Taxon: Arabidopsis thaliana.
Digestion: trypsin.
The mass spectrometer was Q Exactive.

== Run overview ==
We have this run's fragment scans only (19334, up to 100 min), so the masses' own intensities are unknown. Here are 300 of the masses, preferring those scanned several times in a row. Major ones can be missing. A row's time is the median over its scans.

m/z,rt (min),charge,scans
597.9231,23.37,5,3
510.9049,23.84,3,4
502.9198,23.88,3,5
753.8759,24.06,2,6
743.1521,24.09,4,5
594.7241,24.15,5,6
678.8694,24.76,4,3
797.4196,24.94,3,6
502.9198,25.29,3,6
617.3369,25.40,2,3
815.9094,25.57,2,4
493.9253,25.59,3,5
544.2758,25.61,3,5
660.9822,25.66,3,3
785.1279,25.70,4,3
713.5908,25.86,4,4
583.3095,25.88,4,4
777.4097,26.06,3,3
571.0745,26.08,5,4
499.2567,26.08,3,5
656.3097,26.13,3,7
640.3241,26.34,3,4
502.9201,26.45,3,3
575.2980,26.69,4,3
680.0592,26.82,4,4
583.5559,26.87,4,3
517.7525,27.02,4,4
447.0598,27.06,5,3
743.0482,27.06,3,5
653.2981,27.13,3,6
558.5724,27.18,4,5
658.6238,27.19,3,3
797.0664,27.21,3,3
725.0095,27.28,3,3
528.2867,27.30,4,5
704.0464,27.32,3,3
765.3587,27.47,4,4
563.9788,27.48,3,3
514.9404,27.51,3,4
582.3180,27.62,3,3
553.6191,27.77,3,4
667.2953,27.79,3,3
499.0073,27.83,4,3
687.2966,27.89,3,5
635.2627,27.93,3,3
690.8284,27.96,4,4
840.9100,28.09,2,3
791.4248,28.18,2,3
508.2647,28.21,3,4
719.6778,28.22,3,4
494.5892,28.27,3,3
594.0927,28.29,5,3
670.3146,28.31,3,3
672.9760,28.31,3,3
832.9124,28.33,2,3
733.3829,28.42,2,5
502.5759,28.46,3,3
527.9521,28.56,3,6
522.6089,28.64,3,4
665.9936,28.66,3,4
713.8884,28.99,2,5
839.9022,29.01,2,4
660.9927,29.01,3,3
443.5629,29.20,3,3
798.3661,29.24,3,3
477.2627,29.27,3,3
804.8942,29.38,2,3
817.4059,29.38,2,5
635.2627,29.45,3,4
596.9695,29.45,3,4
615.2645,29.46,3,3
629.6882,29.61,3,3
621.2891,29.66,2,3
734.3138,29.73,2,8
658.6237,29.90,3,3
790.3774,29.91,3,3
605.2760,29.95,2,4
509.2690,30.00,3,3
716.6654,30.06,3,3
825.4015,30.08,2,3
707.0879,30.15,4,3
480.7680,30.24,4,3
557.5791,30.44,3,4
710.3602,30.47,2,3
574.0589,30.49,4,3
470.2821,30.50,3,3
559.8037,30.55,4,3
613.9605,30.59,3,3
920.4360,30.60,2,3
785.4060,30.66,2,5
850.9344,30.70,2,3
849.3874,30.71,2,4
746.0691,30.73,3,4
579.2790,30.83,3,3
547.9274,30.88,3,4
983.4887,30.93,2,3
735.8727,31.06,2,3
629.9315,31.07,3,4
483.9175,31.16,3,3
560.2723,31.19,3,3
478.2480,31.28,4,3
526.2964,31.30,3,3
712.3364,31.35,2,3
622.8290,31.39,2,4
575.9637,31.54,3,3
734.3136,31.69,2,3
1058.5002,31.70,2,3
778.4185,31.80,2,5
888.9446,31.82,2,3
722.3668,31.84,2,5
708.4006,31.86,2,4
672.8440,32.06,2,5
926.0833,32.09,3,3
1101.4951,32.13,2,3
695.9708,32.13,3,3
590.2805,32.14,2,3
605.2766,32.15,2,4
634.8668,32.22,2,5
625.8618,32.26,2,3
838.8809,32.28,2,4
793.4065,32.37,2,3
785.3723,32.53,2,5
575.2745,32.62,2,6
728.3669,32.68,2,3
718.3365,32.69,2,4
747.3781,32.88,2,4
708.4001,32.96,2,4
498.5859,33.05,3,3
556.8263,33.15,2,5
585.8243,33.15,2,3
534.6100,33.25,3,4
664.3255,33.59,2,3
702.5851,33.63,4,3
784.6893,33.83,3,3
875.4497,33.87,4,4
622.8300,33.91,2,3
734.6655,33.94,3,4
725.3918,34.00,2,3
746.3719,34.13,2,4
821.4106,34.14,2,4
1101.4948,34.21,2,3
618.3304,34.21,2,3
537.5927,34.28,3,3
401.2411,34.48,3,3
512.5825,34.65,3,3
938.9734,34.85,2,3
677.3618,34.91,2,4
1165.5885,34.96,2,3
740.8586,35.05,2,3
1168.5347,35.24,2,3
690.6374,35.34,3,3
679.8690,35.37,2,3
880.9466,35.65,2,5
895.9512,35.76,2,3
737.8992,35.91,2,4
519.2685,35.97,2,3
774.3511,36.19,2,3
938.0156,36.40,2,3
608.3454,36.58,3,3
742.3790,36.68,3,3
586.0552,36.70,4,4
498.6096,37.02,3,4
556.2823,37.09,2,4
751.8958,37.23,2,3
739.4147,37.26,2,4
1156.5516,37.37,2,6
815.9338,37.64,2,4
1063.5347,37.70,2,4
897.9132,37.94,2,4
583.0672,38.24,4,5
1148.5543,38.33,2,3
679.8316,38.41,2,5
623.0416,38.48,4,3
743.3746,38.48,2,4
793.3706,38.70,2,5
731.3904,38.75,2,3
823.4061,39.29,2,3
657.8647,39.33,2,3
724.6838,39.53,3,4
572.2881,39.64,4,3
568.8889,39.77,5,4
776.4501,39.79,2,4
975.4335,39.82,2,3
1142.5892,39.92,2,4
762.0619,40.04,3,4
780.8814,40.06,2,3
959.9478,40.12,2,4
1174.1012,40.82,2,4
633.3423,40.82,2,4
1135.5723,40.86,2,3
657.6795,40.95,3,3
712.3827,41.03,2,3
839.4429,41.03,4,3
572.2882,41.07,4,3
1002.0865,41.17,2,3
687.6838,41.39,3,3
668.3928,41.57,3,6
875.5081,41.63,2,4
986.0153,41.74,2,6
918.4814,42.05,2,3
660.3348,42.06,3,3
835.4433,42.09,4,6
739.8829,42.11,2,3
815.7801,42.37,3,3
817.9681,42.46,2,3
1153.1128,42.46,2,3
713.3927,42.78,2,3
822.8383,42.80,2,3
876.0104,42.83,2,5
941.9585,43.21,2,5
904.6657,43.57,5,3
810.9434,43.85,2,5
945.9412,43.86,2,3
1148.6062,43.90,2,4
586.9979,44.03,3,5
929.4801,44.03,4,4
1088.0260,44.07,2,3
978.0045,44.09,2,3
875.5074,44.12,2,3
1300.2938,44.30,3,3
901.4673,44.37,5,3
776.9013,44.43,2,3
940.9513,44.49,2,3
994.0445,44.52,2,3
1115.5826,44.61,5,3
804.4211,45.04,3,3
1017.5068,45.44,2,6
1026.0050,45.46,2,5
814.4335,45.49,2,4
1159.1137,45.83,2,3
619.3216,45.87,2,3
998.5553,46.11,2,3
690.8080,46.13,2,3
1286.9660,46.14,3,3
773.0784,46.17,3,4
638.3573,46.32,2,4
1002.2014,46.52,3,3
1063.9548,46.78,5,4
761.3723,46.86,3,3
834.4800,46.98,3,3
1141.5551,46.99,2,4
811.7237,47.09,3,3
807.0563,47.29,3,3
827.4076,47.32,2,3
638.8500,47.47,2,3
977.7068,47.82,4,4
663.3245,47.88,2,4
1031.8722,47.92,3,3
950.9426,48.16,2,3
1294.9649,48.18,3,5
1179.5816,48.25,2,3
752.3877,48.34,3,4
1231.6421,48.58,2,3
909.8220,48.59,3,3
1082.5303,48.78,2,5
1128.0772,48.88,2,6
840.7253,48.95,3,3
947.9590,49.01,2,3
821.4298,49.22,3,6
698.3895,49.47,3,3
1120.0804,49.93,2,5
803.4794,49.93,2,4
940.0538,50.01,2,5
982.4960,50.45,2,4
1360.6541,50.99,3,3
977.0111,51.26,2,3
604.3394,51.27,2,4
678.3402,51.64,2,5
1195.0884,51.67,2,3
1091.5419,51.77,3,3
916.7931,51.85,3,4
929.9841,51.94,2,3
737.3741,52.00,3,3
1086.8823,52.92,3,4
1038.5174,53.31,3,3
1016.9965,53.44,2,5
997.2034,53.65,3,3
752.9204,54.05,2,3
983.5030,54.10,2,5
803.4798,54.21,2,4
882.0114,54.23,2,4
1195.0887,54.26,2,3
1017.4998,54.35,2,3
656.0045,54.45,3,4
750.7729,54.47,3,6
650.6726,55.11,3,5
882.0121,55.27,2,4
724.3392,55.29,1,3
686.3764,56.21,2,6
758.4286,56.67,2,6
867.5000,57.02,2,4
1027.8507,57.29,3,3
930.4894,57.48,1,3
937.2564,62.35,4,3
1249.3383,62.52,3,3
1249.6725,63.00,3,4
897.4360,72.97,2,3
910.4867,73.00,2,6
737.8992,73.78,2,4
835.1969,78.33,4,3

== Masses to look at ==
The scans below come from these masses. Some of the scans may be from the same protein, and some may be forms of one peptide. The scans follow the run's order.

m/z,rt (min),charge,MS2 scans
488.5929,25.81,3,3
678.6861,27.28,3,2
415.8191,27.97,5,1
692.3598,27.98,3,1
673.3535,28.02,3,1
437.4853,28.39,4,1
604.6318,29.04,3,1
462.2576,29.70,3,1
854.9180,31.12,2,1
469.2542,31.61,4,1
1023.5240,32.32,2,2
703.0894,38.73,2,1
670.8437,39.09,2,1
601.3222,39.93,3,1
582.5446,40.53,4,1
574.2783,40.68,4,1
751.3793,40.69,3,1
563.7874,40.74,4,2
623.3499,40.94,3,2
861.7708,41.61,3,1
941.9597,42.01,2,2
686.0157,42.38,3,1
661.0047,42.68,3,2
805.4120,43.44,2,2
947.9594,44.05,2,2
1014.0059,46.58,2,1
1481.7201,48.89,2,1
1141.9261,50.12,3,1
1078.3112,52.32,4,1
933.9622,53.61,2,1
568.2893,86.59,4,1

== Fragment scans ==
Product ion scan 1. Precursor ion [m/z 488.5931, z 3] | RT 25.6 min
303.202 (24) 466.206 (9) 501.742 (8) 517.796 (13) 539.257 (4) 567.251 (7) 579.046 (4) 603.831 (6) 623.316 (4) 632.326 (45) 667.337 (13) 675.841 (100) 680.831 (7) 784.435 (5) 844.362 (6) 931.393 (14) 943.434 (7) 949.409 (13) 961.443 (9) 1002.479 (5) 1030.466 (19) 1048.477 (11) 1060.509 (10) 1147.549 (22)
Peaks accounted for: 303.202 -> y3; 517.796 -> y10^2; 539.257 -> a6; 567.251 -> b6; 623.316 -> y13-18^2; 632.326 -> y13^2; 675.841 -> y14^2; 784.435 -> y8; 943.434 -> b10-18; 961.443 -> b10
Possible peptides:
- LSGGDHIH[+15.9949]AGTVVGK [0.70]
From: Ribulose bisphosphate carboxylase large chain (rbcL, O03042), if the peptide is right

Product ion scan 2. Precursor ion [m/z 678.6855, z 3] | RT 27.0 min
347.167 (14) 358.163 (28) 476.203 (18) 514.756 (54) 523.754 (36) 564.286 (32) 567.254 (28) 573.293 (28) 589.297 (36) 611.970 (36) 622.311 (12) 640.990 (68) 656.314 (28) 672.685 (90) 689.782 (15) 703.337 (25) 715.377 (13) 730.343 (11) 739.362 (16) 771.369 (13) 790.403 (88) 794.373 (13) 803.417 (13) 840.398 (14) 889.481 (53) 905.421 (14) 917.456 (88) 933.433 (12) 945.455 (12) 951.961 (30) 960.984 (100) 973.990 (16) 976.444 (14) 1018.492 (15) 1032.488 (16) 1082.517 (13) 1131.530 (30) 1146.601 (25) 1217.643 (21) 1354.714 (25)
Peaks accounted for: no ion series assigned
Possible peptides: none found

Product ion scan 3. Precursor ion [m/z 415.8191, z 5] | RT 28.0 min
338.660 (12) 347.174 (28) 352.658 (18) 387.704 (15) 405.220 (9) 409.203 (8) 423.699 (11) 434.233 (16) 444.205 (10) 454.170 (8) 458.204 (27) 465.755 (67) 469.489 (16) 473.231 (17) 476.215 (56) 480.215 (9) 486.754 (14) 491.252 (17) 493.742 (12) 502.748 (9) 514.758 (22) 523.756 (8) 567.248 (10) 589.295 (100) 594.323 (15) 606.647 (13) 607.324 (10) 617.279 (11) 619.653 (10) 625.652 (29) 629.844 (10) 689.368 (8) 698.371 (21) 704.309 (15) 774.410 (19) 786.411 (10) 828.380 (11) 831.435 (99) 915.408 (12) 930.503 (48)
Peaks accounted for: 347.174 -> y3; 387.704 -> y6^2; 409.203 -> b8^2; 458.204 -> y4-18; 465.755 -> y8^2; 473.231 -> b10^2; 476.215 -> y4; 514.758 -> b11-18^2; 523.756 -> b11^2; 567.248 -> b6; 589.295 -> y5; 594.323 -> y11^2; 606.647 -> y17^3; 625.652 -> y18^3; 629.844 -> y12^2; 689.368 -> y13-18^2; 698.371 -> y13^2; 774.410 -> y6; 831.435 -> y7; 930.503 -> y8
Possible peptides:
- LSGGDHIHAGTVVGK[+57.0215]LEGDR [0.90]
From: Ribulose bisphosphate carboxylase large chain (rbcL, O03042)

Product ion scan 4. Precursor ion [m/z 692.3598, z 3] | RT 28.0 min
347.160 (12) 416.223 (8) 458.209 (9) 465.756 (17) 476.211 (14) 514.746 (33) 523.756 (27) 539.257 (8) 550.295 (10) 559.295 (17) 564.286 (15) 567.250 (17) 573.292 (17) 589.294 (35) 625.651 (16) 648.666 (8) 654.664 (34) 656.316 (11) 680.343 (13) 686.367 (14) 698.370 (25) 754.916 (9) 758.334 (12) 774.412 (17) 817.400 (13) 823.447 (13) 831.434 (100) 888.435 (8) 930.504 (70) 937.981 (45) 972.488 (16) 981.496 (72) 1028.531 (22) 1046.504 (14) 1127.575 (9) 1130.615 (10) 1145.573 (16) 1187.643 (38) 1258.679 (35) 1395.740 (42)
The same neutral mass as scan 3, at another charge and at about the same time. Recurring here: scan 3's y4, y5, y6, y7, y8, y8^2, y13^2 and y18^3.
Peaks accounted for: 416.223 -> y7^2; 465.756 -> y8^2; 476.211 -> y4; 514.746 -> b11-18^2; 523.756 -> b11^2; 539.257 -> a6; 564.286 -> b12-18^2; 567.250 -> b6; 573.292 -> b12^2; 589.294 -> y5; 625.651 -> y18^3; 654.664 -> y19^3; 680.343 -> b7; 698.370 -> y13^2; 754.916 -> y14^2; 774.412 -> y6; 817.400 -> b8; 823.447 -> y15^2; 831.434 -> y7; 888.435 -> b9; 930.504 -> y8; 937.981 -> y18^2; 972.488 -> y19-18^2; 981.496 -> y19^2; 1046.504 -> b11; 1130.615 -> y10; 1145.573 -> b12; 1187.643 -> y11; 1258.679 -> y12; 1395.740 -> y13
Possible peptides:
- LSGGDHIHAGTVVGK[+57.0215]LEGDR [0.90]
From: Ribulose bisphosphate carboxylase large chain (rbcL, O03042)

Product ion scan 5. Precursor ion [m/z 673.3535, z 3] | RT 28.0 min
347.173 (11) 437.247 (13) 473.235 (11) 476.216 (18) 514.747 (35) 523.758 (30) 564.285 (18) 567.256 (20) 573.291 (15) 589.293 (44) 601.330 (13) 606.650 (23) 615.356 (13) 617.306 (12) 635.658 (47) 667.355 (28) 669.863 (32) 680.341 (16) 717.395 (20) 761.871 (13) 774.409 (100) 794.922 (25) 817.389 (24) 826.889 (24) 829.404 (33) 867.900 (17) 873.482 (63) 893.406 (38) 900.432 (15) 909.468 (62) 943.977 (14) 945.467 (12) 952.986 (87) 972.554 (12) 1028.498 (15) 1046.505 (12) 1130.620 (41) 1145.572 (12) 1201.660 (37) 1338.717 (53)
Compared with scan 4, the neutral mass is about 57.02 Da lighter. Recurring here: that scan's b7, b8, b11, b11^2, b12, b12^2, y4 and y5. Moved by the same mass, divided by the ion's charge: that scan's y6 to 717.395, y7 to 774.409, y8 to 873.482, y8^2 to 437.247, y11 to 1130.620.
Peaks accounted for: 347.173 -> y3; 437.247 -> y8^2; 473.235 -> b10^2; 476.216 -> y4; 514.747 -> b11-18^2; 523.758 -> b11^2; 564.285 -> b12-18^2; 567.256 -> b6; 573.291 -> b12^2; 589.293 -> y5; 601.330 -> y12^2; 606.650 -> y18^3; 635.658 -> y19^3; 667.355 -> p-18^3; 669.863 -> y13^2; 680.341 -> b7; 717.395 -> y6; 774.409 -> y7; 794.922 -> y15^2; 817.389 -> b8; 873.482 -> y8; 909.468 -> y18^2; 943.977 -> y19-18^2; 945.467 -> b10; 952.986 -> y19^2; 972.554 -> y9; 1028.498 -> b11-18; 1046.505 -> b11; 1130.620 -> y11; 1145.572 -> b12; 1201.660 -> y12; 1338.717 -> y13
Possible peptides:
- LSGGDHIHAGTVVGKLEGDR [0.99]
From: Ribulose bisphosphate carboxylase large chain (rbcL, O03042)

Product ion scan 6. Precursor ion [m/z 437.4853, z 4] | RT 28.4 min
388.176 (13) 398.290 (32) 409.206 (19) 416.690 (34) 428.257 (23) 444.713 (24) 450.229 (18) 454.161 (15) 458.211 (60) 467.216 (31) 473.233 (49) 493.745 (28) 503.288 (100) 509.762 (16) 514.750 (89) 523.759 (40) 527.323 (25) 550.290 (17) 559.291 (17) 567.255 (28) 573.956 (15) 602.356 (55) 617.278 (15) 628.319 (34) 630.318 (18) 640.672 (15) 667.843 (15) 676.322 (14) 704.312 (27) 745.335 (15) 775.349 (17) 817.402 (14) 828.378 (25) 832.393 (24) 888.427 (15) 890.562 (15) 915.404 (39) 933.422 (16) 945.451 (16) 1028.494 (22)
Relative to scan 5, this peptide measures about 271.13 Da lighter. Shared peaks include that scan's b6, b8, b10, b10^2 and b11^2. Moved by the same mass: scan 5's y7 to 503.288 (y5 here), y8 to 602.356 (y6 here).
Peaks accounted for: 409.206 -> b8^2; 428.257 -> y4-18; 444.713 -> b9^2; 473.233 -> b10^2; 503.288 -> y5; 514.750 -> b11-18^2; 523.759 -> b11^2; 567.255 -> b6; 602.356 -> y6; 817.402 -> b8; 888.427 -> b9; 945.451 -> b10; 1028.494 -> b11-18
Possible peptides:
- LSGGDHIHAGTVVGKLEG [0.90]
From: Ribulose bisphosphate carboxylase large chain (rbcL, O03042)

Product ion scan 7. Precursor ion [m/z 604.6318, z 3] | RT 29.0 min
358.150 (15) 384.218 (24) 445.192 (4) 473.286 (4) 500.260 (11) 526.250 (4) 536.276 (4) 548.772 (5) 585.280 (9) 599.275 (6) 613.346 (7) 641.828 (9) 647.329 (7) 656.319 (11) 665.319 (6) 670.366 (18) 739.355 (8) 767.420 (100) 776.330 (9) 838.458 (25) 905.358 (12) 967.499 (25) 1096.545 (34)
Peaks accounted for: 384.218 -> y7^2; 500.260 -> y4; 548.772 -> y10^2; 599.275 -> b6-18; 613.346 -> y5; 641.828 -> y12^2; 670.366 -> y6; 767.420 -> y7; 838.458 -> y8; 967.499 -> y9; 1096.545 -> y10
Possible peptides:
- ATEEVSVEEAPGLTSHR [0.99]
From: Cytochrome P450 71B6 (CYP71B6, O65787)

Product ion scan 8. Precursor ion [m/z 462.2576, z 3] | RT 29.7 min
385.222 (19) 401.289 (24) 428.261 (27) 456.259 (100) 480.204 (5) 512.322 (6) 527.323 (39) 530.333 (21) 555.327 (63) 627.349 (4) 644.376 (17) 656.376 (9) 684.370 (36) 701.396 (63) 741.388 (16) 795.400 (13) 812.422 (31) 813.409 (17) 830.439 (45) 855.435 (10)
Peaks accounted for: 385.222 -> b3; 401.289 -> y3; 428.261 -> a4; 456.259 -> b4; 512.322 -> y4-18; 530.333 -> y4; 555.327 -> b5; 627.349 -> y5-17; 644.376 -> y5; 656.376 -> a6; 684.370 -> b6; 701.396 -> y6; 741.388 -> b7; 812.422 -> y7-18; 813.409 -> y7-17; 830.439 -> y7; 855.435 -> b8
Possible peptides:
- RDLAVEGNEIIR [0.99]
From: Ribulose bisphosphate carboxylase large chain (rbcL, O03042)

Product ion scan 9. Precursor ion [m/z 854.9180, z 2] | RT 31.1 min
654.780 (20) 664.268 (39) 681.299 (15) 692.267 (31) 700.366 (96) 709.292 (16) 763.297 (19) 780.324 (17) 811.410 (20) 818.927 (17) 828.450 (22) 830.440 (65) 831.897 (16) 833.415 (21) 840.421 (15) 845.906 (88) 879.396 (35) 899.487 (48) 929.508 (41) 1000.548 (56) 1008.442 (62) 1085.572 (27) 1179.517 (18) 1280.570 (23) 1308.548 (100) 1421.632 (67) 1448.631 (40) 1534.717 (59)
Against scan 8, the neutral mass is about 324.07 Da heavier. Recurring here: scan 8's y7. Moved by the same mass: scan 8's b3 to 709.292 (b6 here), b4 to 780.324 (b7 here), b5 to 879.396 (b8 here), b6 to 1008.442 (b9 here), b8 to 1179.517 (b11 here).
Peaks accounted for: 654.780 -> b12^2; 692.267 -> b6-17; 709.292 -> b6; 763.297 -> b7-17; 780.324 -> b7; 830.440 -> y7; 845.906 -> p-18^2; 879.396 -> b8; 929.508 -> y8; 1000.548 -> y9; 1008.442 -> b9; 1179.517 -> b11; 1308.548 -> b12; 1421.632 -> b13; 1534.717 -> b14
Possible peptides:
- NEGRDLAVEGNEIIR + an aluminium ion in place of three protons (+23.958 Da) (site open) [0.90]
From: Ribulose bisphosphate carboxylase large chain (rbcL, O03042)

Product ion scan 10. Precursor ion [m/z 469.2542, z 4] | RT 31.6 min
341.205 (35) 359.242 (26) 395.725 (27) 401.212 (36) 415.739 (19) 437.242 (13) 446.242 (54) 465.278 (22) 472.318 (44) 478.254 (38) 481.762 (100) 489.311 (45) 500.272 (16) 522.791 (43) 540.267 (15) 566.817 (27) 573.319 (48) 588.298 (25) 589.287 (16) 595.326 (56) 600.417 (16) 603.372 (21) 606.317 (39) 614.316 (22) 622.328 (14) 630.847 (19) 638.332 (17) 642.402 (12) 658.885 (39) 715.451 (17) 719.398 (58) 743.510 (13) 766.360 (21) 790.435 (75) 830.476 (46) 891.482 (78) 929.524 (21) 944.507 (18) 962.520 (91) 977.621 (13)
Peaks accounted for: 395.725 -> y7^2; 437.242 -> y8-18^2; 446.242 -> y8^2; 478.254 -> y4; 481.762 -> y9^2; 500.272 -> b5; 566.817 -> y11^2; 589.287 -> y5-17; 595.326 -> y12^2; 606.317 -> y5; 614.316 -> b6; 622.328 -> y13-17^2; 630.847 -> y13^2; 719.398 -> y6; 790.435 -> y7; 891.482 -> y8; 944.507 -> y9-18; 962.520 -> y9
Possible peptides:
- SLAEVNAGGIATAIQHHGK [0.99]
From: MGS-like domain-containing protein (At2g35040, A0A5S9X4B6)

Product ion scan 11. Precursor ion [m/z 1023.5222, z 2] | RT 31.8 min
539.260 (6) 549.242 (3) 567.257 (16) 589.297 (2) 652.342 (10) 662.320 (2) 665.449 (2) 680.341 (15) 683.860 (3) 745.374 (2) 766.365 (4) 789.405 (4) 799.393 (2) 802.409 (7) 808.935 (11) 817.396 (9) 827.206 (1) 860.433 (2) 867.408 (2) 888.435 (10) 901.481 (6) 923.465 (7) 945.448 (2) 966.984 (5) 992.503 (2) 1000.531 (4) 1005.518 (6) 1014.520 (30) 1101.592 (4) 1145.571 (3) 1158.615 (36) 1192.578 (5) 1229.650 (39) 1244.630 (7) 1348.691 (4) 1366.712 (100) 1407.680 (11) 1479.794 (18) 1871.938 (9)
Relative to scan 5, this peptide measures about 27.99 Da heavier. Recurring here: scan 5's b6, b7, b8, b10, b12 and y5. Shifted by that mass: scan 5's y7 to 802.409, y8 to 901.481, y9 to 1000.531, y11 to 1158.615, y12 to 1229.650.
Peaks accounted for: 539.260 -> a6; 549.242 -> b6-18; 567.257 -> b6; 589.297 -> y5; 652.342 -> a7; 662.320 -> b7-18; 680.341 -> b7; 683.860 -> y13^2; 789.405 -> a8; 799.393 -> b8-18; 802.409 -> y7; 808.935 -> y15^2; 817.396 -> b8; 888.435 -> b9; 901.481 -> y8; 923.465 -> y18^2; 945.448 -> b10; 966.984 -> y19^2; 1000.531 -> y9; 1014.520 -> p-18^2; 1101.592 -> y10; 1145.571 -> b12; 1158.615 -> y11; 1229.650 -> y12; 1244.630 -> b13; 1348.691 -> y13-18; 1366.712 -> y13; 1479.794 -> y14; 1871.938 -> b19
Possible peptides:
- LSGGDHIHAGTVVGK[+27.9949]LEGDR [0.90]
From: Ribulose bisphosphate carboxylase large chain (rbcL, O03042)

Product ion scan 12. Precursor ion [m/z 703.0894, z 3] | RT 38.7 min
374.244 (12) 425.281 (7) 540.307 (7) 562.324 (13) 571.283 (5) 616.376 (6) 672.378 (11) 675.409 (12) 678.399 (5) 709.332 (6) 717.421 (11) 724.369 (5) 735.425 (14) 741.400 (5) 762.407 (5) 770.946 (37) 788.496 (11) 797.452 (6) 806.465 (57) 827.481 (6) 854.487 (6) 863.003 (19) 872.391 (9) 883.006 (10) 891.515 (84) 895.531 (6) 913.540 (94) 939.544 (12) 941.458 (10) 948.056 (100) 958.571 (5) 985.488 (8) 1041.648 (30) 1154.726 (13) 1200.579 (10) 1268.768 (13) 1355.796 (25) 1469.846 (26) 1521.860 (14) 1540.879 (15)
Peaks accounted for: 374.244 -> y4; 540.307 -> int. PVTLE; 616.376 -> y6; 678.399 -> y13^2; 717.421 -> y7; 735.425 -> y14^2; 770.946 -> y15^2; 797.452 -> y16-18^2; 806.465 -> y16^2; 854.487 -> y17-17^2; 863.003 -> y17^2; 883.006 -> y18-17^2; 891.515 -> y18^2; 895.531 -> y9-18; 913.540 -> y9; 939.544 -> y19-17^2; 948.056 -> y19^2; 1041.648 -> y10; 1154.726 -> y11; 1268.768 -> y12; 1355.796 -> y13; 1469.846 -> y14; 1540.879 -> y15
Possible peptides:
- VILGLAANSNLKPVTLELGGK [0.99]
From: Aldehyde dehydrogenase family 2 member B4, mitochondrial (ALDH2B4, Q9SU63)

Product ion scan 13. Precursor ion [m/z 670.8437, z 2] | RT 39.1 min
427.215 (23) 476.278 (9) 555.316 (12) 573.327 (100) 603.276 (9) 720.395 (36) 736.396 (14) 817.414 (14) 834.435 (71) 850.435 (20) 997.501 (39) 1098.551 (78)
Peaks accounted for: no ion series assigned
Possible peptides: unassigned

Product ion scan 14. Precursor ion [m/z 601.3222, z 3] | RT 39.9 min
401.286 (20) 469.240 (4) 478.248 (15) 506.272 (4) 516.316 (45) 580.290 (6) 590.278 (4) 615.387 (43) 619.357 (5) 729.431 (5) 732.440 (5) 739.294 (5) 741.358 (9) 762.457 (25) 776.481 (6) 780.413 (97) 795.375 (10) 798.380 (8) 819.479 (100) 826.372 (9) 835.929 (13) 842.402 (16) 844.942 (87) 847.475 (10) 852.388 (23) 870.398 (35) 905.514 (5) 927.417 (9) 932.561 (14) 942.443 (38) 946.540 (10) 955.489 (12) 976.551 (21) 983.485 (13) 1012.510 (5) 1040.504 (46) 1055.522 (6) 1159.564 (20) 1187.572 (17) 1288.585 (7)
Peaks accounted for: 401.286 -> y3; 516.316 -> y4; 615.387 -> y5; 762.457 -> y6; 780.413 -> y14^2; 819.479 -> y7; 835.929 -> y15-18^2; 842.402 -> a8; 844.942 -> y15^2; 852.388 -> b8-18; 870.398 -> b8; 932.561 -> y8; 955.489 -> a9; 983.485 -> b9; 1012.510 -> a10; 1040.504 -> b10; 1187.572 -> b11
Possible peptides:
- LEGD[-18.0106]RESTLGFVDLLR [0.55]
- LEGDRES[-18.0106]TLGFVDLLR [0.15]
- LEGDREST[-18.0106]LGFVDLLR [0.10]
From: Ribulose bisphosphate carboxylase large chain (rbcL, O03042)

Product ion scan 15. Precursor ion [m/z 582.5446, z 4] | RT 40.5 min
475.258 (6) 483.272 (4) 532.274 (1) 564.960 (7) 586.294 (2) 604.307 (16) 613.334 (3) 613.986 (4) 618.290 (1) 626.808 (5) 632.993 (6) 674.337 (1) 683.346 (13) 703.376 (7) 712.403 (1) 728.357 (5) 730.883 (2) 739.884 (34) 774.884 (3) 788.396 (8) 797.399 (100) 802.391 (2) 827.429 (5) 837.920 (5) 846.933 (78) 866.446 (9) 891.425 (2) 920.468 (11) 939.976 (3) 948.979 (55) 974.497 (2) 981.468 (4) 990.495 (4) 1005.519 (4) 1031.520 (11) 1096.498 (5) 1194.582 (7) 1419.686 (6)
Peaks accounted for: 475.258 -> y3; 564.960 -> y13^3; 586.294 -> y4-18; 604.307 -> y4; 613.986 -> y14^3; 618.290 -> y9-17^2; 626.808 -> y9^2; 632.993 -> y15^3; 674.337 -> y10-18^2; 683.346 -> y10^2; 703.376 -> y5; 730.883 -> y11-18^2; 739.884 -> y11^2; 788.396 -> y12-18^2; 797.399 -> y12^2; 837.920 -> y13-18^2; 846.933 -> y13^2; 866.446 -> y6; 920.468 -> y14^2; 939.976 -> y15-18^2; 948.979 -> y15^2; 981.468 -> y7; 1005.519 -> y16^2; 1096.498 -> y8
Possible peptides:
- ESTLGFVDLLRDDYVEK[+57.0215]DR [0.65]
From: Ribulose bisphosphate carboxylase large chain (rbcL, O03042), if the peptide is right

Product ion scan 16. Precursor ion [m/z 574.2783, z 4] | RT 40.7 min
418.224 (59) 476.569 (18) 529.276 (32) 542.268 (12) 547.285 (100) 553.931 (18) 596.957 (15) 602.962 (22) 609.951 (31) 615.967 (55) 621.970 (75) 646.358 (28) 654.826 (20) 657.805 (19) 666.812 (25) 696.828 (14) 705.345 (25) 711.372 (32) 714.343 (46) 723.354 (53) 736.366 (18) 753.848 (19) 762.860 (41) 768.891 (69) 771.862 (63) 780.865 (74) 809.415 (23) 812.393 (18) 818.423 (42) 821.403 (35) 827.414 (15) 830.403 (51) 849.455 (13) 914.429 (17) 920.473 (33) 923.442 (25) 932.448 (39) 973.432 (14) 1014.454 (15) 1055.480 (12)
Peaks accounted for: 529.276 -> y4-18; 547.285 -> y4; 553.931 -> y13^3; 602.962 -> y14^3; 621.970 -> y15^3; 646.358 -> y5; 654.826 -> y10^2; 711.372 -> y11^2; 771.862 -> y12-18^2; 780.865 -> y12^2; 809.415 -> y6; 821.403 -> y13-18^2; 830.403 -> y13^2; 923.442 -> y15-18^2; 932.448 -> y15^2
Possible peptides:
- ESTLGFVDLLRDDYVEKDR, carrying an aluminium ion in place of three protons (+23.958 Da) at an undetermined site [0.90]
From: Ribulose bisphosphate carboxylase large chain (rbcL, O03042)

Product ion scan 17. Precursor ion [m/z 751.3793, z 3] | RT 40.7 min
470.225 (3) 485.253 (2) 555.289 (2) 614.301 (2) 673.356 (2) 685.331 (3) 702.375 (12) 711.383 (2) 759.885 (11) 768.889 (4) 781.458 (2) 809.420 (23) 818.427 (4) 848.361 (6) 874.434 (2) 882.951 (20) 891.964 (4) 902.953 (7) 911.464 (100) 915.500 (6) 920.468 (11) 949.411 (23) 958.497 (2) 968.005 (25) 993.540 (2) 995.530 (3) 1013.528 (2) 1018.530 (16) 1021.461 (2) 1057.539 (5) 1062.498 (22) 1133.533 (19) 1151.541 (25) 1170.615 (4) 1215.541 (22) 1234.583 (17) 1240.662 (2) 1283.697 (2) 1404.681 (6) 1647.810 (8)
Peaks accounted for: no ion series assigned
Possible peptides: unassigned

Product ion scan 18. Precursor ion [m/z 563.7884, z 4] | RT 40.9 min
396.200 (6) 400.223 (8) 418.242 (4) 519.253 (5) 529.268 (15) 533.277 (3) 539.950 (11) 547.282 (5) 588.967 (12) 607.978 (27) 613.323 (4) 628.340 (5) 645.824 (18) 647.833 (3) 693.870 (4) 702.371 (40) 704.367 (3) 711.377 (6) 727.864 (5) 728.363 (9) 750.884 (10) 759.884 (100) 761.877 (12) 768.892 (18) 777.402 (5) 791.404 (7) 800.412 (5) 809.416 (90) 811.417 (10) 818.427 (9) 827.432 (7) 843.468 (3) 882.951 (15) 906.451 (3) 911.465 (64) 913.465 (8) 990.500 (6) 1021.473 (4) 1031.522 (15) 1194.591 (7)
Peaks accounted for: no ion series assigned
Possible peptides: unidentified

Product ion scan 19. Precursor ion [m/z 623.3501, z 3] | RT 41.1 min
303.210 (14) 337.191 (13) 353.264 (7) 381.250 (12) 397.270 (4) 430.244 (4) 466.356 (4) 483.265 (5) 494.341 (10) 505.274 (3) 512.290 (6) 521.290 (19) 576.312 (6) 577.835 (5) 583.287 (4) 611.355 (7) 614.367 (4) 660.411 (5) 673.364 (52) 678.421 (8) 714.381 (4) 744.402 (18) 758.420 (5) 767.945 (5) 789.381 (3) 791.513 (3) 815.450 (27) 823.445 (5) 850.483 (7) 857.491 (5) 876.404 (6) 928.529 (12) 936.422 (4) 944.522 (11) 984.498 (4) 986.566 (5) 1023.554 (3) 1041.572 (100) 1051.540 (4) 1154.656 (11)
Peaks accounted for: 303.210 -> y2; 337.191 -> y6^2; 381.250 -> int. PLGI; 505.274 -> y4; 512.290 -> y10-18^2; 521.290 -> y10^2; 576.312 -> y5; 577.835 -> y11^2; 583.287 -> b6-18; 673.364 -> y6; 714.381 -> b7; 744.402 -> y7; 767.945 -> y15^2; 857.491 -> y8; 944.522 -> y9; 1023.554 -> y10-18; 1041.572 -> y10; 1154.656 -> y11
Possible peptides:
- EGFPLGIIPSLAPASDKR [0.99]
From: Expressed protein (At2g44640, O80503)

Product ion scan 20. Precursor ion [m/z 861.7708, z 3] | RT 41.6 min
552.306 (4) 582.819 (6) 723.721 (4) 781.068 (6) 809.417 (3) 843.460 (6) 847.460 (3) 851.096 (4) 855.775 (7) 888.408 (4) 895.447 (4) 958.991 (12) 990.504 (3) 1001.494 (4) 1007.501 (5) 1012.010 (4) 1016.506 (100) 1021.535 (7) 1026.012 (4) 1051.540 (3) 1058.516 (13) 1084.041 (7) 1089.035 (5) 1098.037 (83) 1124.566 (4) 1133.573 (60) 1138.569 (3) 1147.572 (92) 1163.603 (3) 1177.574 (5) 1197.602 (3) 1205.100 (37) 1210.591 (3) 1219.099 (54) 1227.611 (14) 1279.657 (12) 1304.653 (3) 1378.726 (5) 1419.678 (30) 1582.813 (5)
Peaks accounted for: 552.306 -> y4; 582.819 -> y9^2; 781.068 -> y20^3; 855.775 -> p-18^3; 888.408 -> b8; 958.991 -> b17^2; 1001.494 -> b9; 1007.501 -> b18-18^2; 1016.506 -> b18^2; 1051.540 -> y8; 1058.516 -> b10; 1089.035 -> b19-18^2; 1098.037 -> b19^2; 1133.573 -> y19-18^2; 1138.569 -> b20-18^2; 1147.572 -> b20^2; 1210.591 -> b21-17^2; 1219.099 -> b21^2; 1279.657 -> y10; 1304.653 -> b12; 1378.726 -> y11; 1419.678 -> b13; 1582.813 -> y13
Possible peptides:
- LEGDRESTLGFVDLLRDDYVE[+14.0157]K [0.90]
From: Ribulose bisphosphate carboxylase large chain (rbcL, O03042)

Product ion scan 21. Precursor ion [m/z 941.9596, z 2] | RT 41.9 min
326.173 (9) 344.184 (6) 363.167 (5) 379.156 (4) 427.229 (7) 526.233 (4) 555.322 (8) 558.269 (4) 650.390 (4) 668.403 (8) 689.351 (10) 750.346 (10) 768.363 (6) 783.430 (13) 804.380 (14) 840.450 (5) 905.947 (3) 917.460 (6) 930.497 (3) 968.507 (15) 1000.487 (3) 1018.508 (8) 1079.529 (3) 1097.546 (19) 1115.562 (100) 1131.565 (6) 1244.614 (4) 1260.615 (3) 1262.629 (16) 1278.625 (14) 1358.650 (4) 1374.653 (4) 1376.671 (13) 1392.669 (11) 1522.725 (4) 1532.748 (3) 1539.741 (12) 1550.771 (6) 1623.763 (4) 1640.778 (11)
Peaks accounted for: no ion series assigned
Possible peptides: no peptide assigned

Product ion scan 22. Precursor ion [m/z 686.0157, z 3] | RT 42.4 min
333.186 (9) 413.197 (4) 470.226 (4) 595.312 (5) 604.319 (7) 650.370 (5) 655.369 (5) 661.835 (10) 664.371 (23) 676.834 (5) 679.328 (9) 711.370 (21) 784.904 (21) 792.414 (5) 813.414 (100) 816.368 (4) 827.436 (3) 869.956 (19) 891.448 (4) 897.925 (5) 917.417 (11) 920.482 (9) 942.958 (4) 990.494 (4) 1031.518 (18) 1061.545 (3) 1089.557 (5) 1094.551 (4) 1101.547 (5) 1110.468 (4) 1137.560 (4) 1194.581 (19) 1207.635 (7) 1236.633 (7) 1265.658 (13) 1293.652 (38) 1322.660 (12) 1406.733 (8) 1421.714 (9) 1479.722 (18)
Peaks accounted for: 470.226 -> b5-18; 595.312 -> y4; 604.319 -> y9^2; 661.835 -> y10^2; 711.370 -> y11^2; 784.904 -> y12^2; 813.414 -> y13^2; 869.956 -> y14^2; 920.482 -> y15^2; 1094.551 -> y8; 1207.635 -> y9; 1322.660 -> y10
Possible peptides:
- ESTLGFVDLLRDDYVE[+57.0215]K [0.45]
- ESTLGFVDLLRDDYVEK[+57.0215] [0.20]
From: Ribulose bisphosphate carboxylase large chain (rbcL, O03042), if the peptide is right

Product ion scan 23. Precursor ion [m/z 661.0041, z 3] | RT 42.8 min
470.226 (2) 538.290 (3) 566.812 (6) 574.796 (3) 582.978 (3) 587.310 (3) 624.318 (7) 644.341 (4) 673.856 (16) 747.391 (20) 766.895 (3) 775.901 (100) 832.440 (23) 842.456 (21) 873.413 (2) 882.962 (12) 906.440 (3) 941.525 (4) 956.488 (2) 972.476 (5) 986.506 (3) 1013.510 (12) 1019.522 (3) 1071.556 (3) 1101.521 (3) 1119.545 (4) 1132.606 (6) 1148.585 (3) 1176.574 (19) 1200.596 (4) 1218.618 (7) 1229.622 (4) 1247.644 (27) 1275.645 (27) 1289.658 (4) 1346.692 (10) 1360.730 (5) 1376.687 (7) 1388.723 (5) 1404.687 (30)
Peaks accounted for: 470.226 -> b5-18; 538.290 -> y4; 566.812 -> y9^2; 624.318 -> y10^2; 673.856 -> b12^2; 747.391 -> y12^2; 766.895 -> y13-18^2; 775.901 -> y13^2; 832.440 -> y14^2; 882.962 -> y15^2; 906.440 -> y7; 1019.522 -> y8; 1132.606 -> y9; 1229.622 -> y10-18; 1247.644 -> y10; 1346.692 -> b12
Possible peptides:
- ESTLGFVDLLRDD[-18.0106]YVEK [0.45]
- ESTLGFVDLLRD[-18.0106]DYVEK [0.45]
From: Ribulose bisphosphate carboxylase large chain (rbcL, O03042)

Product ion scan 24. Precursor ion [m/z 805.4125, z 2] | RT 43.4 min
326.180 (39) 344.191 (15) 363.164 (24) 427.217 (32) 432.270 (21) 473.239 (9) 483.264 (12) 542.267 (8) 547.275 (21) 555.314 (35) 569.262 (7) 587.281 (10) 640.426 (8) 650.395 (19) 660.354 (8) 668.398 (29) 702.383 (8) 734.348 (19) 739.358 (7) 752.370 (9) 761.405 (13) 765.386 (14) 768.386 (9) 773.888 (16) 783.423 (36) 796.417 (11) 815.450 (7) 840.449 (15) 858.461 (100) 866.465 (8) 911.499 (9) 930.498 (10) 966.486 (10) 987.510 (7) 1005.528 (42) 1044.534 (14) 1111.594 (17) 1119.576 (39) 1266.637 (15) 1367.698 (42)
Peaks accounted for: 473.239 -> b4-18; 547.275 -> y5; 555.314 -> int. PTIDK; 587.281 -> b5-18; 660.354 -> y6; 668.398 -> int. PTIDKL; 734.348 -> b6-18; 752.370 -> b6; 761.405 -> y7; 796.417 -> p-18^2; 840.449 -> y8-18; 858.461 -> y8; 987.510 -> y9-18; 1005.528 -> y9; 1119.576 -> y10; 1266.637 -> y11; 1367.698 -> y12
Possible peptides:
- EITFNFPTIDKLDG [0.99]
From: Ribulose bisphosphate carboxylase large chain (rbcL, O03042)

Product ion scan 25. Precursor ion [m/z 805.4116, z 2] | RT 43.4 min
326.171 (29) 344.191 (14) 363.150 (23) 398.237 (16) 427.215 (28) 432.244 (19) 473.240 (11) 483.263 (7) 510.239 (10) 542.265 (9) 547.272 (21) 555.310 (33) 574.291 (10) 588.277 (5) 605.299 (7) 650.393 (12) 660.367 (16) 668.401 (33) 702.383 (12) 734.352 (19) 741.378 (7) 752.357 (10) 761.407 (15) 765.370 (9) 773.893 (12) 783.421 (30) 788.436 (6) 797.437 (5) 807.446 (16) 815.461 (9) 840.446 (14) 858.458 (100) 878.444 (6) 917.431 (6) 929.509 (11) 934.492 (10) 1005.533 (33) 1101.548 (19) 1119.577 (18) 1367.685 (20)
The same precursor as scan 24 and at about the same time. Shared peaks include scan 24's b6, y5, y6, y7, y8, y9, y10 and y12.
Peaks accounted for: 326.171 -> b3-18; 432.244 -> y4; 473.240 -> b4-18; 510.239 -> int. TFNF; 547.272 -> y5; 588.277 -> b5-17; 605.299 -> b5; 660.367 -> y6; 668.401 -> int. PTIDKL; 734.352 -> b6-18; 752.357 -> b6; 761.407 -> y7; 840.446 -> y8-18; 858.458 -> y8; 1005.533 -> y9; 1101.548 -> y10-18; 1119.577 -> y10; 1367.685 -> y12
Possible peptides:
- EITFNFPTIDKLDG [0.99]
From: Ribulose bisphosphate carboxylase large chain (rbcL, O03042)

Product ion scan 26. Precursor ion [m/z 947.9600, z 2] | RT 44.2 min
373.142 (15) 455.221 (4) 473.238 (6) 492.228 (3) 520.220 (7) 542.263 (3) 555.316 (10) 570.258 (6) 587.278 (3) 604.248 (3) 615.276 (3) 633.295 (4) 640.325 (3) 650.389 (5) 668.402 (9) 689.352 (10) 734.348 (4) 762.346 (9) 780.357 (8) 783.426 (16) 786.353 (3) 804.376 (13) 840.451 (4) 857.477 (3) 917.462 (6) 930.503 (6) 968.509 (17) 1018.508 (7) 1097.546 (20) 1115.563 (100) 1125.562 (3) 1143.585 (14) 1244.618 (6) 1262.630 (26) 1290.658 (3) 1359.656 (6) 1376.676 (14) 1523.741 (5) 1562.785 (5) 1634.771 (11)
Peaks accounted for: 555.316 -> int. PTIDK; 615.276 -> b5-18; 633.295 -> b5; 668.402 -> int. PTIDKL; 689.352 -> y6; 762.346 -> b6-18; 780.357 -> b6; 804.376 -> y7; 917.462 -> y8; 1018.508 -> y9; 1097.546 -> y10-18; 1115.563 -> y10; 1244.618 -> y11-18; 1262.630 -> y11; 1359.656 -> y12-17; 1376.676 -> y12; 1523.741 -> y13; 1562.785 -> b13; 1634.771 -> y14-18
Possible peptides:
- EIT[+27.9949]FNFPTIDKLDGQE [0.50]
- [+27.9949]-EITFNFPTIDKLDGQE [0.35]
From: Ribulose bisphosphate carboxylase large chain (rbcL, O03042)

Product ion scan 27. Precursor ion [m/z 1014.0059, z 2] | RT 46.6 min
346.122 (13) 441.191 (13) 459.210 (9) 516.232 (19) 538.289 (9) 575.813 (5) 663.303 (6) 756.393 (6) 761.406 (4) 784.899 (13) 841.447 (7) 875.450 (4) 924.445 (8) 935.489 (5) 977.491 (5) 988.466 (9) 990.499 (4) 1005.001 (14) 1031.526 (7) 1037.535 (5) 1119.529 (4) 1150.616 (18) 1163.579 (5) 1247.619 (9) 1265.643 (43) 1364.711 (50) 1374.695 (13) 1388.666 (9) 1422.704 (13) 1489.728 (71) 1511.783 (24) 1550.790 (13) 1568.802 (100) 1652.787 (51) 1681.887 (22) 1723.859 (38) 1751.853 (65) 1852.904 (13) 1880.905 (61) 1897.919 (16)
Peaks accounted for: 346.122 -> b3; 459.210 -> b4; 516.232 -> b5; 538.289 -> y4; 575.813 -> y9^2; 663.303 -> b6; 756.393 -> y12^2; 784.899 -> y13^2; 841.447 -> y14^2; 924.445 -> y7; 935.489 -> y16^2; 1005.001 -> p-18^2; 1037.535 -> y8; 1150.616 -> y9; 1265.643 -> y10; 1364.711 -> y11; 1374.695 -> b12; 1489.728 -> b13; 1511.783 -> y12; 1550.790 -> y13-18; 1568.802 -> y13; 1652.787 -> b14; 1681.887 -> y14; 1723.859 -> a15; 1751.853 -> b15; 1852.904 -> a16; 1880.905 -> b16
Possible peptides:
- [+27.9949]-ESTLGFVDLLRDDYVEK [0.85]
From: Ribulose bisphosphate carboxylase large chain (rbcL, O03042)

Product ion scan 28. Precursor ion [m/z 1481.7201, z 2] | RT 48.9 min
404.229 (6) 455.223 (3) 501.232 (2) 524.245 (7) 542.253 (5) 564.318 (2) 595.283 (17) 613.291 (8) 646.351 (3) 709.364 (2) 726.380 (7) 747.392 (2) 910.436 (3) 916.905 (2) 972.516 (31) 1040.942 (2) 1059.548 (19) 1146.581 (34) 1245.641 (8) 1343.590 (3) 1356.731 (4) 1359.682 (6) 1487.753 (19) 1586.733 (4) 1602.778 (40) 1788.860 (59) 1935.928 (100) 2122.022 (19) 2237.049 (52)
Peaks accounted for: 404.229 -> y4; 455.223 -> b4; 524.245 -> b5-18; 542.253 -> b5; 595.283 -> b6-18; 613.291 -> b6; 646.351 -> y6; 709.364 -> b7-17; 726.380 -> b7; 747.392 -> y7; 910.436 -> b9-18; 972.516 -> y9; 1059.548 -> y10; 1146.581 -> y11; 1245.641 -> y12; 1359.682 -> y13; 1487.753 -> y14; 1586.733 -> b14-17; 1602.778 -> y15; 1788.860 -> y16; 1935.928 -> y17; 2122.022 -> y19; 2237.049 -> y20
Possible peptides:
- [+42.0106]-ANLNSAIDSVFWDQNVSSPQTLEGTAR [0.99]
From: Expressed protein (At2g44640, O80503)

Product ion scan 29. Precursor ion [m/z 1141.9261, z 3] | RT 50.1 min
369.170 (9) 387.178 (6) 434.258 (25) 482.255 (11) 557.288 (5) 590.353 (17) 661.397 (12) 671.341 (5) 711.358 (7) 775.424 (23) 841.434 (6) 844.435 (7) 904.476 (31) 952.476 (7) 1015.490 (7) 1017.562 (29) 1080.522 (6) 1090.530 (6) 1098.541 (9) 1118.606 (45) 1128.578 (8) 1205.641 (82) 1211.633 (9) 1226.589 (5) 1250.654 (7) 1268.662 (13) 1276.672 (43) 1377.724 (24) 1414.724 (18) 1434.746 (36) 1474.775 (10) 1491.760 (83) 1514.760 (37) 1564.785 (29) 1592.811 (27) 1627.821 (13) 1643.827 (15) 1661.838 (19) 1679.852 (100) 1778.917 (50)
Peaks accounted for: 369.170 -> b4-18; 434.258 -> y4; 482.255 -> b5-18; 557.288 -> b6; 590.353 -> y6; 661.397 -> y7; 671.341 -> b7; 775.424 -> y8; 841.434 -> b9; 904.476 -> y9; 952.476 -> b10-17; 1017.562 -> y10; 1080.522 -> b11-18; 1098.541 -> b11; 1118.606 -> y11; 1205.641 -> y12; 1211.633 -> b12; 1250.654 -> b13-18; 1268.662 -> b13; 1276.672 -> y13; 1377.724 -> y14; 1434.746 -> y15; 1491.760 -> y16; 1514.760 -> b15-18; 1592.811 -> y17; 1627.821 -> b16-18; 1661.838 -> y18-18; 1679.852 -> y18; 1778.917 -> y19
Possible peptides:
- DLASLGNGLQELGYTIVSTGGTASTLENAGVSVTK [0.99]
From: MGS-like domain-containing protein (At2g35040, A0A5S9X4B6)

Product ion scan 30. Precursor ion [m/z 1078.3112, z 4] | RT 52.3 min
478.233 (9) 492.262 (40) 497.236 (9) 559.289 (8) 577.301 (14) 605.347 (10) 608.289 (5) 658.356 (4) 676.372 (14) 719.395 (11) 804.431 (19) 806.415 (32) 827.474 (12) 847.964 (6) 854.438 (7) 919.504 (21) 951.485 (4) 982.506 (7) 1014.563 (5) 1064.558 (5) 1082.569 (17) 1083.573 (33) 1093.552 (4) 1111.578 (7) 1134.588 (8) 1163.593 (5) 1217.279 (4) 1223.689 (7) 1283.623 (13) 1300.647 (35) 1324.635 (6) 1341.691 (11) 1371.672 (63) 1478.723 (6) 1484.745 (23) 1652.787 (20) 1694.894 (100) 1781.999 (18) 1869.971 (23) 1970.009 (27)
Peaks accounted for: 478.233 -> b4; 492.262 -> y4; 497.236 -> int. PINGD; 559.289 -> b5-18; 577.301 -> b5; 605.347 -> y5; 658.356 -> b6-18; 676.372 -> b6; 719.395 -> y6; 804.431 -> b7; 806.415 -> y7; 847.964 -> y14^2; 919.504 -> y8; 1014.563 -> b9; 1064.558 -> y9-18; 1082.569 -> y9; 1083.573 -> y19^2; 1111.578 -> b10-17; 1283.623 -> b12-17; 1300.647 -> b12; 1371.672 -> y11; 1484.745 -> y12; 1694.894 -> y14; 1970.009 -> y17
Possible peptides:
- TTFQVVQPINGDPFIGSLETPVTSSPLIAW[+31.9898]YLSNLPGYR [0.40]
From: Photosystem I reaction center subunit XI, chloroplastic (PSAL, Q9SUI4), if the peptide is right

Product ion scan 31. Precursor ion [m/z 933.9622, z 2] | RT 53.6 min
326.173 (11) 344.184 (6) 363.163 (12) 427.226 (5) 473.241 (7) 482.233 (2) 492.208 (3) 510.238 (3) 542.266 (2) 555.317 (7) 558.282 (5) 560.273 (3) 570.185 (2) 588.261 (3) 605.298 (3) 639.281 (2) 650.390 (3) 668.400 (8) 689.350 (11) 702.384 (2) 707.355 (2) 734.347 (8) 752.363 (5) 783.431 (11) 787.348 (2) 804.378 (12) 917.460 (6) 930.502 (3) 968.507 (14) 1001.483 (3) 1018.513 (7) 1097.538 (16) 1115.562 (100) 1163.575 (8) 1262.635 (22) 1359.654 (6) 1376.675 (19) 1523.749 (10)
Against scan 24, the neutral mass is about 257.10 Da heavier. Shared peaks include that scan's b6. Moved by the same mass: scan 24's y5 to 804.378 (y7 here), y6 to 917.460 (y8 here), y7 to 1018.513 (y9 here), y8 to 1115.562 (y10 here), y9 to 1262.635 (y11 here).
Peaks accounted for: 326.173 -> b3-18; 344.184 -> b3; 473.241 -> b4-18; 510.238 -> int. TFNF; 555.317 -> int. PTIDK; 558.282 -> y10^2; 588.261 -> b5-17; 605.298 -> b5; 668.400 -> int. PTIDKL; 689.350 -> y6; 734.347 -> b6-18; 752.363 -> b6; 787.348 -> y7-17; 804.378 -> y7; 917.460 -> y8; 1001.483 -> y9-17; 1018.513 -> y9; 1097.538 -> y10-18; 1115.562 -> y10; 1262.635 -> y11; 1359.654 -> y12-17; 1376.675 -> y12; 1523.749 -> y13
Possible peptides:
- EITFNFPTIDKLDGQE [0.99]
From: Ribulose bisphosphate carboxylase large chain (rbcL, O03042)

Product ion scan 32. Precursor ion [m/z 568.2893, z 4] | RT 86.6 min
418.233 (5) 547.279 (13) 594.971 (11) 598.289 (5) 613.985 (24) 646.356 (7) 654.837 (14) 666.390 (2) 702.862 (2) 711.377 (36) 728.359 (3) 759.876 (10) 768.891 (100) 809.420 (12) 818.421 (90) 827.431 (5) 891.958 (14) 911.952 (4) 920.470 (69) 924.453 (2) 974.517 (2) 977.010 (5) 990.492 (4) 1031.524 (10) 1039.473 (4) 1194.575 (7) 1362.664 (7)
Relative to scan 16, the neutral mass is about 23.96 Da lighter. Recurring here: that scan's y4, y5, y6, y10^2 and y11^2. Shifted by that mass, divided by the ion's charge: scan 16's y12^2 to 768.891, y13^2 to 818.421, y14^3 to 594.971, y15^2 to 920.470, y15^3 to 613.985.
Peaks accounted for: 547.279 -> y4; 594.971 -> y14^3; 598.289 -> y9^2; 613.985 -> y15^3; 646.356 -> y5; 654.837 -> y10^2; 702.862 -> y11-17^2; 711.377 -> y11^2; 759.876 -> y12-18^2; 768.891 -> y12^2; 809.420 -> y6; 818.421 -> y13^2; 891.958 -> y14^2; 911.952 -> y15-17^2; 920.470 -> y15^2; 924.453 -> y7; 977.010 -> y16^2; 1039.473 -> y8
Possible peptides:
- ESTLGFVDLLRDDYVEKDR [0.99]
From: Ribulose bisphosphate carboxylase large chain (rbcL, O03042)

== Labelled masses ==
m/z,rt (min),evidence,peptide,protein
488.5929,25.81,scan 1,LSGGDHIH[+15.9949]AGTVVGK (uncertain),"rbcL, if the peptide is right"
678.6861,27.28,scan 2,unassigned,-
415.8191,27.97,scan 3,LSGGDHIHAGTVVGK[+57.0215]LEGDR,rbcL
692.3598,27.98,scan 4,LSGGDHIHAGTVVGK[+57.0215]LEGDR,rbcL
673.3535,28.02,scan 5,LSGGDHIHAGTVVGKLEGDR,rbcL
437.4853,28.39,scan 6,LSGGDHIHAGTVVGKLEG,rbcL
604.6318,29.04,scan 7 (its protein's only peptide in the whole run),ATEEVSVEEAPGLTSHR,CYP71B6 (rests on one peptide)
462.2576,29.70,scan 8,RDLAVEGNEIIR,rbcL
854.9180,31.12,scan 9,NEGRDLAVEGNEIIR with an aluminium ion in place of three protons (+23.958 Da) (unlocalised),rbcL
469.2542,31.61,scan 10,SLAEVNAGGIATAIQHHGK,MGS-like domain-containing protein (A0A5S9X4B6)
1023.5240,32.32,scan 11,LSGGDHIHAGTVVGK[+27.9949]LEGDR,rbcL
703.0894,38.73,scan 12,VILGLAANSNLKPVTLELGGK,ALDH2B4
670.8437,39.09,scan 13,unassigned,-
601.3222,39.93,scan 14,LEGD[-18.0106]RESTLGFVDLLR (site uncertain),rbcL
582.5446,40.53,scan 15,ESTLGFVDLLRDDYVEK[+57.0215]DR (uncertain),"rbcL, if the peptide is right"
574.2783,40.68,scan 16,ESTLGFVDLLRDDYVEKDR with an aluminium ion in place of three protons (+23.958 Da) (unlocalised),rbcL
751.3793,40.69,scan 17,unassigned,-
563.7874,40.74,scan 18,unassigned,-
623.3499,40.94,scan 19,EGFPLGIIPSLAPASDKR,Expressed protein (O80503)
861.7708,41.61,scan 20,LEGDRESTLGFVDLLRDDYVE[+14.0157]K,rbcL
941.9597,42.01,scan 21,unassigned,-
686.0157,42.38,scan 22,ESTLGFVDLLRDDYVE[+57.0215]K (only a guess),"rbcL, if the peptide is right"
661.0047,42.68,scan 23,ESTLGFVDLLRDD[-18.0106]YVEK (site uncertain),rbcL
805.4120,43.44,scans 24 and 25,EITFNFPTIDKLDG,rbcL
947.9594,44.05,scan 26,EIT[+27.9949]FNFPTIDKLDGQE (site uncertain),rbcL
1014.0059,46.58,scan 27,[+27.9949]-ESTLGFVDLLRDDYVEK,rbcL
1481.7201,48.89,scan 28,[+42.0106]-ANLNSAIDSVFWDQNVSSPQTLEGTAR,Expressed protein (O80503)
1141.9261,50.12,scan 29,DLASLGNGLQELGYTIVSTGGTASTLENAGVSVTK,MGS-like domain-containing protein (A0A5S9X4B6)
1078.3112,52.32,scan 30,TTFQVVQPINGDPFIGSLETPVTSSPLIAW[+31.9898]YLSNLPGYR (only a guess),"PSAL, if the peptide is right"
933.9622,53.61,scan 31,EITFNFPTIDKLDGQE,rbcL
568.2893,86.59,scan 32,ESTLGFVDLLRDDYVEKDR,rbcL

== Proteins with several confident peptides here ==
- Scans 3, 4, 5, 6, 8, 9, 11, 14, 16, 20, 23, 24, 25, 26, 27, 31 and 32: 10 peptides of Ribulose bisphosphate carboxylase large chain (rbcL, O03042). These scans cover residues 320-358, 432-446 and 464-479 of its 479 residues. Scans 1, 15 and 22 may belong here too.
- Scans 10 and 29: 2 peptides of MGS-like domain-containing protein (At2g35040, A0A5S9X4B6). These scans cover residues 83-117 and 300-318 of its 596 residues.
- Scans 19 and 28: 2 peptides of Expressed protein (At2g44640, O80503). These scans cover residues 2-28 and 56-73 of its 451 residues.